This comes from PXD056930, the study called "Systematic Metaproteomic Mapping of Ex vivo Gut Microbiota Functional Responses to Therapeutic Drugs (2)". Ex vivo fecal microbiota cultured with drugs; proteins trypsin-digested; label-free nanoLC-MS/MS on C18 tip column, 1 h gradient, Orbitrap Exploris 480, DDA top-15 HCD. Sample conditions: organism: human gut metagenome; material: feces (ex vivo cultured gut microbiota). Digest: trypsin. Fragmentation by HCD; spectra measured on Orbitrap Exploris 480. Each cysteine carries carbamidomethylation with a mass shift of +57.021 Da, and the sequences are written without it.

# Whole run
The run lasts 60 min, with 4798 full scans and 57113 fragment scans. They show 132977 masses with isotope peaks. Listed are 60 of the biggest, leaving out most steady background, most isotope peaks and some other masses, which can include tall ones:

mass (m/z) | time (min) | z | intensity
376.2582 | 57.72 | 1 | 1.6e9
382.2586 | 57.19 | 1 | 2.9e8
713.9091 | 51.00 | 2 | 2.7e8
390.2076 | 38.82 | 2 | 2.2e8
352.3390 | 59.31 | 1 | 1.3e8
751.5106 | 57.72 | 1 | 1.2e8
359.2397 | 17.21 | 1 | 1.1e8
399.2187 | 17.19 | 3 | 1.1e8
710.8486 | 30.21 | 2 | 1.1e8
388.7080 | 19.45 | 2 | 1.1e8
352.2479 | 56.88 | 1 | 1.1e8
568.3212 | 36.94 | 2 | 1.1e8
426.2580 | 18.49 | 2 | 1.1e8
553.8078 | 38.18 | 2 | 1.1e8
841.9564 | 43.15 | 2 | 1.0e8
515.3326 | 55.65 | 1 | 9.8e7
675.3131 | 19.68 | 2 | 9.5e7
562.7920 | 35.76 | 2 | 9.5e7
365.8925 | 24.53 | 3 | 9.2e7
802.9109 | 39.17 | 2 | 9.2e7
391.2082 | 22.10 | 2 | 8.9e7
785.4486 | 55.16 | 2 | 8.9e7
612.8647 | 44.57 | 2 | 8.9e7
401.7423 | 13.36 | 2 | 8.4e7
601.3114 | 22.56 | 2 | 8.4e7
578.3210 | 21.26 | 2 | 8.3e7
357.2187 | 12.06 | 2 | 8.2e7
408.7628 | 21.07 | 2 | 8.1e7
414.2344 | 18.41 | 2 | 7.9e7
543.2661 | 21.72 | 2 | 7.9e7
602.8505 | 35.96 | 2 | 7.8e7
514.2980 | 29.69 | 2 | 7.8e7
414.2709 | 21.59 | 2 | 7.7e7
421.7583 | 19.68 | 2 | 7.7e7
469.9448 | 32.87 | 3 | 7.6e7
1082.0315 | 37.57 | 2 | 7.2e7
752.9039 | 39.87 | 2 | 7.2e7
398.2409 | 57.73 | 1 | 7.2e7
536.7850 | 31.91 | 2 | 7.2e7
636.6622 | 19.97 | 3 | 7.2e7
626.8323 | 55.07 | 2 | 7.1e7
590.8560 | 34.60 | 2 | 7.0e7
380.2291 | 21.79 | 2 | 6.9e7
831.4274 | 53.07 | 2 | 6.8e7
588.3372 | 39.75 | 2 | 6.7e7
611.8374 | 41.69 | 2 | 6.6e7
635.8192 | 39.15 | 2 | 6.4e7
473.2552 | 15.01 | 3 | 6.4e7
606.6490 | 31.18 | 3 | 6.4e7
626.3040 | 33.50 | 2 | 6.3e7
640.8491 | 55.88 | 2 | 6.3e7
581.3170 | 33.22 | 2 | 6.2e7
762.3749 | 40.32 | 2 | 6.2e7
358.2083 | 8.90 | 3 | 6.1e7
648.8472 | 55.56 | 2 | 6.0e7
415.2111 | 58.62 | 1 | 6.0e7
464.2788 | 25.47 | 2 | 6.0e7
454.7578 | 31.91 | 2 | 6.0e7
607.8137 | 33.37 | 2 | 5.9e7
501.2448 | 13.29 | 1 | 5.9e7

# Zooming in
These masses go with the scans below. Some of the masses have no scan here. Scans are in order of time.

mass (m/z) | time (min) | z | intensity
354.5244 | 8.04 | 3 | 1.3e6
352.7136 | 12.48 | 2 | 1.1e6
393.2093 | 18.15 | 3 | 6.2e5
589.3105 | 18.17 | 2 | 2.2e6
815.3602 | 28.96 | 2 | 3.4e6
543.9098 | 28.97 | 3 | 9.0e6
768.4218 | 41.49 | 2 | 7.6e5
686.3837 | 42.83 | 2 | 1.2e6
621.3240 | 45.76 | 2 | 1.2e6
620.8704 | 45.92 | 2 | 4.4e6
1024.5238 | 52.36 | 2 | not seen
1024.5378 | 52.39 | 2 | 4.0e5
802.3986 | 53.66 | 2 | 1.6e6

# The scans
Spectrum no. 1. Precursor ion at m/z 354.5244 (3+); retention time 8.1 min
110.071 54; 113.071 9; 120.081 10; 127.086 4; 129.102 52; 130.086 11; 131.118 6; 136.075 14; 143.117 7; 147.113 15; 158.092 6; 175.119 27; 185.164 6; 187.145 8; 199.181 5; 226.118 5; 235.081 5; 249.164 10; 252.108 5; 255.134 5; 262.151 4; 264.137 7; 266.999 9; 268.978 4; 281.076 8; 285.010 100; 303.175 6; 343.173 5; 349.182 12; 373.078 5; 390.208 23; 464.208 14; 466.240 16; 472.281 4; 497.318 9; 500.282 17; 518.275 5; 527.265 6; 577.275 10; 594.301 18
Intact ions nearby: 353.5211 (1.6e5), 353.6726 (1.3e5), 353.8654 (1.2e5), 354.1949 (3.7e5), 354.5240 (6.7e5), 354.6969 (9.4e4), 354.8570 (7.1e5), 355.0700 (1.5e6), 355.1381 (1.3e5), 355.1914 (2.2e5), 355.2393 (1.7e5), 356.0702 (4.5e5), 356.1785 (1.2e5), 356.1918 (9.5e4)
Annotation:
175.12	y1
303.18	y3
390.21	y4
527.27	y5
264.14	y5 2+
252.11	b2
158.09	y1-NH3
255.13	y5-H2O 2+
235.08	b2-NH3
518.28	b5-NH3
110.07	immonium H
What it could be:
#1 NHGLLHSGAR: 99%

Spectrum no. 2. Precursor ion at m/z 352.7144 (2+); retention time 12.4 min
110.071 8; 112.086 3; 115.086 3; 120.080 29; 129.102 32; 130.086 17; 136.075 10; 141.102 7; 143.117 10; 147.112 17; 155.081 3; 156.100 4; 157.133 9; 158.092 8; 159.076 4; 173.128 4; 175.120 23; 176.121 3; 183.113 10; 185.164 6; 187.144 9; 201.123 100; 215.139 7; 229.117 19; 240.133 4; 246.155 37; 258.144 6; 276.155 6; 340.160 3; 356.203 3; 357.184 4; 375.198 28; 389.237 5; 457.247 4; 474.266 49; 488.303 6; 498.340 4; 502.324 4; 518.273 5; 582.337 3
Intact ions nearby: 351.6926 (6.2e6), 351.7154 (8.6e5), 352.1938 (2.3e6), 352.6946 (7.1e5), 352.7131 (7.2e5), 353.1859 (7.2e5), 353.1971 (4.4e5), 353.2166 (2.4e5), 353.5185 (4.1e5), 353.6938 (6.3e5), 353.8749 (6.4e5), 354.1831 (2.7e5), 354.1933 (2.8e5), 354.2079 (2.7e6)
Annotation: none made
What it could be: unidentified

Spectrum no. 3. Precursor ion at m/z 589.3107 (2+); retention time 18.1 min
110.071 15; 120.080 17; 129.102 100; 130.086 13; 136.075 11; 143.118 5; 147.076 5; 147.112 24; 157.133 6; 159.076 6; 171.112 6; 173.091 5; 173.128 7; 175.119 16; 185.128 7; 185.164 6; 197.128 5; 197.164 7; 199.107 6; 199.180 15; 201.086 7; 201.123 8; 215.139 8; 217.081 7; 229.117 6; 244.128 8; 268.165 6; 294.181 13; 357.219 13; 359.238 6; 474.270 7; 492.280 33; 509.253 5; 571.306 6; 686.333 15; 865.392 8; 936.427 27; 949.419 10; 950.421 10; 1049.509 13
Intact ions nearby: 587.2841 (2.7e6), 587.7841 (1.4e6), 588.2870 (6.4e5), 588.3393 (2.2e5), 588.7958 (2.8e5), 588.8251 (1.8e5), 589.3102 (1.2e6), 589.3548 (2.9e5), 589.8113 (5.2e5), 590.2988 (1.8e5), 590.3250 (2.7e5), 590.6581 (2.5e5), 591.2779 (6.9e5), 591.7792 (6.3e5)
Annotation:
147.11	y1
294.18	y2
492.28	y4
865.39	y7
936.43	y8
1049.51	y9
571.31	b5
686.33	b6
129.10	y1-H2O
130.09	y1-NH3
474.27	y4-H2O
120.08	immonium F
What it could be:
#1 KLAEEDPTFK: 99%

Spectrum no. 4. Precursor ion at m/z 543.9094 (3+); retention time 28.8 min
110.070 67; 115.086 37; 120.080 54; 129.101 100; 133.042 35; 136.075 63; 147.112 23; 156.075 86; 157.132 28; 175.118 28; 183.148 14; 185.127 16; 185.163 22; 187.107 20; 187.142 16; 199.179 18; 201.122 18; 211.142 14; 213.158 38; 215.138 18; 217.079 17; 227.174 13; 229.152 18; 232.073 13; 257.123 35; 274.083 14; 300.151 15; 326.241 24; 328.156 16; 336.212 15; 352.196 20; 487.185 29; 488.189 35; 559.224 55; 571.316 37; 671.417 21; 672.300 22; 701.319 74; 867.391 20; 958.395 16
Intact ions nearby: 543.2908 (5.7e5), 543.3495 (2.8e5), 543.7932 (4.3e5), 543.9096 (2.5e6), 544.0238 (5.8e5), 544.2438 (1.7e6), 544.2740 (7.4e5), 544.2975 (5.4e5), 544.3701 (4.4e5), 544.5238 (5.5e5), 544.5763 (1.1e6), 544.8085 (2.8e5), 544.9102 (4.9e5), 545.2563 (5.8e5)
Annotation:
156.08	y1
257.12	y2
328.16	y3
488.19	y4
559.22	y5
672.30	y6
215.14	b2
352.20	b3
701.32	b6
958.40	b8
187.14	a2
157.13	LA-CO internal
185.13	LA internal
232.07	AC internal
110.07	immonium H
120.08	immonium F
133.04	immonium C(cam)
What it could be:
#1 TIHSFDPCLACATH: 99%

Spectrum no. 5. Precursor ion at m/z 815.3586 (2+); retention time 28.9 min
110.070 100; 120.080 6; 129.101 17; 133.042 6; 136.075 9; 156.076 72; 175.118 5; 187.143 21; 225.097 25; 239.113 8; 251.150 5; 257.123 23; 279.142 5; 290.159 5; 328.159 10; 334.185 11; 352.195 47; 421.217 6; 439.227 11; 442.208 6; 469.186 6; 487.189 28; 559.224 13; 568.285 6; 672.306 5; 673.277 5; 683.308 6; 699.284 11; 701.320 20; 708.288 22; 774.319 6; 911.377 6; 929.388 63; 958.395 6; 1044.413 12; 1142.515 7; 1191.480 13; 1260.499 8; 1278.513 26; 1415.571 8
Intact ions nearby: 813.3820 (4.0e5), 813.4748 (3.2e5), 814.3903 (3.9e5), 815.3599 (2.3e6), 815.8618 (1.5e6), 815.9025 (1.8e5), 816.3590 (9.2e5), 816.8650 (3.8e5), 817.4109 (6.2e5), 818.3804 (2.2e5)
Same neutral mass as scan 4, at another charge and at about the same time. Shared peaks include scan 4's b3, b6, b8, y1, y2, y3, y5 and y6.
Annotation:
156.08	y1
257.12	y2
328.16	y3
559.22	y5
672.31	y6
929.39	y8
1044.41	y9
1191.48	y10
1278.51	y11
1415.57	y12
708.29	y12 2+
352.20	b3
439.23	b4
701.32	b6
958.40	b8
1142.52	b10
239.11	y2-H2O
911.38	y8-H2O
1260.50	y11-H2O
699.28	y12-H2O 2+
334.19	b3-H2O
421.22	b4-H2O
568.29	b5-H2O
683.31	b6-H2O
187.14	a2
225.10	HS internal
251.15	IH internal
442.21	PCLA internal
487.19	HSFD internal
673.28	PCLACA internal
110.07	immonium H
120.08	immonium F
133.04	immonium C(cam)
What it could be:
#1 TIHSFDPCLACATH: 99%

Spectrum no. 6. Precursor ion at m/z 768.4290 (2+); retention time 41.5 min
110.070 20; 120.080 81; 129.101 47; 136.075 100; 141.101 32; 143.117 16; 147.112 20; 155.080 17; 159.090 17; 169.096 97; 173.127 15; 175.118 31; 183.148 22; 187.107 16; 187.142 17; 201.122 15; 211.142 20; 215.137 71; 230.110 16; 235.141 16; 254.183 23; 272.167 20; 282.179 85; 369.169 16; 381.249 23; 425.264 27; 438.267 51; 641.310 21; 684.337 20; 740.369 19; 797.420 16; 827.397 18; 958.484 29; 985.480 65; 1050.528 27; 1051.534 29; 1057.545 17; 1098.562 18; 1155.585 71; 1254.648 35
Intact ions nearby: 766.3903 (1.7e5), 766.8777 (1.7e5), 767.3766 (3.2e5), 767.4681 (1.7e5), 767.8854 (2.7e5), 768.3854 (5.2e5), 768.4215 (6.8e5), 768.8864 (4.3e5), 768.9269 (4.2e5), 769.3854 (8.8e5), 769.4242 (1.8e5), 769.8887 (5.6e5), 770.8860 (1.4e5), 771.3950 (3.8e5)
Annotation:
147.11	y1
797.42	y7
985.48	y9
1098.56	y10
1155.59	y11
211.14	b2
381.25	b4
438.27	b5
129.10	y1-H2O
183.15	a2
282.18	LPA internal
110.07	immonium H
What it could be:
#1 IPVAGLGMHMLPATK: 60%
#2 IPAVGLGMHMLPATK: 20%
#3 something unlisted: 20%
The peaks leave doubt about the order of one residue pair.

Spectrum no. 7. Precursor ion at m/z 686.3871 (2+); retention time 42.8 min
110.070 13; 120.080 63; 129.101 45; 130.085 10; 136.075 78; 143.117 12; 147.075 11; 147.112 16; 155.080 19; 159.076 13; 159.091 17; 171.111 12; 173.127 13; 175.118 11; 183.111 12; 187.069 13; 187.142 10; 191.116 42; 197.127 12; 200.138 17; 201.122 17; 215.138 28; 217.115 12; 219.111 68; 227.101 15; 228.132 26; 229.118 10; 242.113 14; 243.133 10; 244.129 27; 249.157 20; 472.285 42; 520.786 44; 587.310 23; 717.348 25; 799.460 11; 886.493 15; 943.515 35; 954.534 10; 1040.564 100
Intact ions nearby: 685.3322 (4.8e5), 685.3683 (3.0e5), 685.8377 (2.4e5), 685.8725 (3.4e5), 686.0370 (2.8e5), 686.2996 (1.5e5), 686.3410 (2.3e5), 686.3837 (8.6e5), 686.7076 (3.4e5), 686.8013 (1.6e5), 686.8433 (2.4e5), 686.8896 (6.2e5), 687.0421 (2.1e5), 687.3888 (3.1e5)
Annotation:
215.14	y2
472.29	y4
587.31	y5
799.46	y7
886.49	y8
943.52	y9
1040.56	y10
520.79	y10 2+
219.11	b2
197.13	y2-H2O
191.12	a2
155.08	PG internal
173.13	SL-CO internal
183.11	SL-H2O internal
201.12	SL internal
242.11	PGS internal
120.08	immonium F
What it could be:
#1 AFLPGSLVDTRPV: 99%

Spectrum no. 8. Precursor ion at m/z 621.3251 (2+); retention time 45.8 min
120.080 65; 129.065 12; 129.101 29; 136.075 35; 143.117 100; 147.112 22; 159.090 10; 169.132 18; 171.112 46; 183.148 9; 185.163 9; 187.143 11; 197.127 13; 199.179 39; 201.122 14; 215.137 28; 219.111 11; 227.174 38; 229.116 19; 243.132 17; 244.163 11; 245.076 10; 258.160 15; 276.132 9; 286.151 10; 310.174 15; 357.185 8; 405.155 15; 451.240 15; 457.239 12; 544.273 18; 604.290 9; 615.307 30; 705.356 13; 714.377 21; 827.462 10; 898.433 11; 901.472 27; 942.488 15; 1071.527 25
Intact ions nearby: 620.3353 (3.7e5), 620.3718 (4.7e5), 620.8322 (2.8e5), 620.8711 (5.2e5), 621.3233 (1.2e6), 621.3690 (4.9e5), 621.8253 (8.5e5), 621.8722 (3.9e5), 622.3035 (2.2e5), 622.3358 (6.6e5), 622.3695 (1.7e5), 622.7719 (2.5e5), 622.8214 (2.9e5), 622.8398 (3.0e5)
Annotation:
147.11	y1
310.17	y2
457.24	y3
544.27	y4
615.31	y5
714.38	y6
827.46	y7
942.49	y8
1071.53	y9
171.11	b2
129.10	y1-H2O
143.12	a2
201.12	VE-CO internal
229.12	VE internal
245.08	ED internal
120.08	immonium F
136.08	immonium Y
What it could be:
#1 AVEDLVASFYK: 99%

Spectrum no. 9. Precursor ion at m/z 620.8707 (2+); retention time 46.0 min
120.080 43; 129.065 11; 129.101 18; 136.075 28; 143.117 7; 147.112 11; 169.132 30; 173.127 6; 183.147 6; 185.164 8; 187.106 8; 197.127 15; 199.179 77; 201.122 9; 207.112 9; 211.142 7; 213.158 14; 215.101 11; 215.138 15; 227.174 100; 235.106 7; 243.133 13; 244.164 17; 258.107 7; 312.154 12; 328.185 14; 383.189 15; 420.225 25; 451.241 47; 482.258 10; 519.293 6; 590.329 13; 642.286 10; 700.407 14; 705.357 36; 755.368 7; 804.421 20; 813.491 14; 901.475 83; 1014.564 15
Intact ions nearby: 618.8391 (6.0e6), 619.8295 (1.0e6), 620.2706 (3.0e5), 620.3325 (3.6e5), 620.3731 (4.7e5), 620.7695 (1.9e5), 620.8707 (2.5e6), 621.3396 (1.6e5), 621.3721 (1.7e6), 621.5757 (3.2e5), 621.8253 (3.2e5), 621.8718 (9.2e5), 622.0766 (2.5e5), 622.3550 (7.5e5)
Annotation:
147.11	y1
420.23	y3
519.29	y4
590.33	y5
705.36	y6
804.42	y7
901.48	y8
451.24	y8 2+
1014.56	y9
227.17	b2
129.10	y1-H2O
199.18	a2
169.13	PV-CO internal
183.15	LP-CO internal
187.11	VD-CO internal
197.13	PV internal
211.14	LP internal
215.10	VD internal
312.15	PVD internal
383.19	PVDA internal
482.26	PVDAV internal
642.29	PVDAVC internal
What it could be:
#1 LLLPVDAVCIK: 99%

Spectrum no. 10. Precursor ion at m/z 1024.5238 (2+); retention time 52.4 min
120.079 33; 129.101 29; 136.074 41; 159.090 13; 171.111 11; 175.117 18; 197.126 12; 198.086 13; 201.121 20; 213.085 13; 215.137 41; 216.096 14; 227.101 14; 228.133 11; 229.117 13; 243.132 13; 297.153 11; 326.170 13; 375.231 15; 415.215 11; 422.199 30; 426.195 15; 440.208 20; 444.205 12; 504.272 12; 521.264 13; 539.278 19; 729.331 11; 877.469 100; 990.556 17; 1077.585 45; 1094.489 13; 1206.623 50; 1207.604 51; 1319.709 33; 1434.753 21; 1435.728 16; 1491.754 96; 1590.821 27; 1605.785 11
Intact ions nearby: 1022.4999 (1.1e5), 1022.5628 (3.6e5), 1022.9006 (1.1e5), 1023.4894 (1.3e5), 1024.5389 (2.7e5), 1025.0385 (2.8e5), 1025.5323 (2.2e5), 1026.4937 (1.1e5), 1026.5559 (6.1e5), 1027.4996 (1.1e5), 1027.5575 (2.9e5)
Annotation:
175.12	y1
375.23	y3
504.27	y4
877.47	y7
990.56	y8
1077.59	y9
1206.62	y10
1319.71	y11
1491.75	y13
1590.82	y14
243.13	b2
729.33	b8
440.21	b5-H2O
539.28	b6-H2O
215.14	a2
171.11	IG internal
198.09	GGT-H2O internal
201.12	TV internal
216.10	GGT internal
228.13	IGG internal
229.12	DI internal
136.07	immonium Y
What it could be:
#1 EIGGTVGDIESLPYLESIR: 90%

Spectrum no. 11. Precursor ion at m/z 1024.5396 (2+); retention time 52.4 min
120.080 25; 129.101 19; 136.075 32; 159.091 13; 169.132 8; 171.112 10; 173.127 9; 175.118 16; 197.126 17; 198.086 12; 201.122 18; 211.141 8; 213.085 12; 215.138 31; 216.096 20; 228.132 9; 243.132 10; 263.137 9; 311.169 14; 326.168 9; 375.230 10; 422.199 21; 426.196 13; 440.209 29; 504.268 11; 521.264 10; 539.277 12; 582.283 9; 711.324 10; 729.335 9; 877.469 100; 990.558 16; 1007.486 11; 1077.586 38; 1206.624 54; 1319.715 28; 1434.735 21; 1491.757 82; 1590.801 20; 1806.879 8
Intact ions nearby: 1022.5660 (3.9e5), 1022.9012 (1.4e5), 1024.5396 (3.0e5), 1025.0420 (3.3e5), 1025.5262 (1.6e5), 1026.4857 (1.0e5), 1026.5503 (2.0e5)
Same precursor as scan 10 and at about the same time. Shared peaks include scan 10's y3, y4, y7, y8, y9, y10, y11 and y13.
Annotation:
175.12	y1
375.23	y3
504.27	y4
877.47	y7
990.56	y8
1077.59	y9
1206.62	y10
1319.72	y11
1434.74	y12
1491.76	y13
243.13	b2
729.34	b8
440.21	b5-H2O
539.28	b6-H2O
711.32	b8-H2O
215.14	a2
171.11	IG internal
173.13	TV-CO internal
198.09	GGT-H2O internal
201.12	TV internal
211.14	LP internal
216.10	GGT internal
228.13	IGG internal
136.08	immonium Y
What it could be:
#1 EIGGTVGDIESLPYLESIR: 90%

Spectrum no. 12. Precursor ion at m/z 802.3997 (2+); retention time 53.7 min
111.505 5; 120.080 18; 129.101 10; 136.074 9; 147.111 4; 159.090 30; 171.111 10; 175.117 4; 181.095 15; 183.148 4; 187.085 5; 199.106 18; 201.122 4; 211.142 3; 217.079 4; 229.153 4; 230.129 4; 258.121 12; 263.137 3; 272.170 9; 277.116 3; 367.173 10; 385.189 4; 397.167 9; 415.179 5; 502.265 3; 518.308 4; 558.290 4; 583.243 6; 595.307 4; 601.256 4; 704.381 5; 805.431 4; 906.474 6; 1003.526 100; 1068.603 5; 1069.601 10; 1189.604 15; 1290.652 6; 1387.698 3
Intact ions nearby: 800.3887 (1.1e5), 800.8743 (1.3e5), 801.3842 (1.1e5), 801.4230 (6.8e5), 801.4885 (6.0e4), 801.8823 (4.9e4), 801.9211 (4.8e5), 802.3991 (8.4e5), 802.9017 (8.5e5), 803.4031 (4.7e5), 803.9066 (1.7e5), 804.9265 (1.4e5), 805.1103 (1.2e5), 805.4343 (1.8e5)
Annotation:
175.12	y1
272.17	y2
518.31	y4
704.38	y5
805.43	y6
906.47	y7
1003.53	y8
502.27	y8 2+
1189.60	y9
595.31	y9 2+
1290.65	y10
1387.70	y11
217.08	b2
415.18	b4
601.26	b5
397.17	b4-H2O
583.24	b5-H2O
171.11	PT-CO internal
181.10	PT-H2O internal
199.11	PT internal
120.08	immonium F
159.09	immonium W
What it could be:
#1 TDPTWPTTWFVPR: 99%

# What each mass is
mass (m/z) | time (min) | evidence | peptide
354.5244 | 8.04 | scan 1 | NHGLLHSGAR
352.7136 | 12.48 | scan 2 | unassigned
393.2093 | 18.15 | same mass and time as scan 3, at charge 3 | KLAEEDPTFK
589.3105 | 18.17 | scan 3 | KLAEEDPTFK
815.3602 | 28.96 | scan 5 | TIHSFDPCLACATH
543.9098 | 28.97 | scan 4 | TIHSFDPCLACATH
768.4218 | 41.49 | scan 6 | IPVAGLGMHMLPATK (uncertain)
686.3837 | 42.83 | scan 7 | AFLPGSLVDTRPV
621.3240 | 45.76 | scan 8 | AVEDLVASFYK
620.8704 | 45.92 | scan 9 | LLLPVDAVCIK
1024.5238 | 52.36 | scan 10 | EIGGTVGDIESLPYLESIR
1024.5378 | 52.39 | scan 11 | EIGGTVGDIESLPYLESIR
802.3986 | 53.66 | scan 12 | TDPTWPTTWFVPR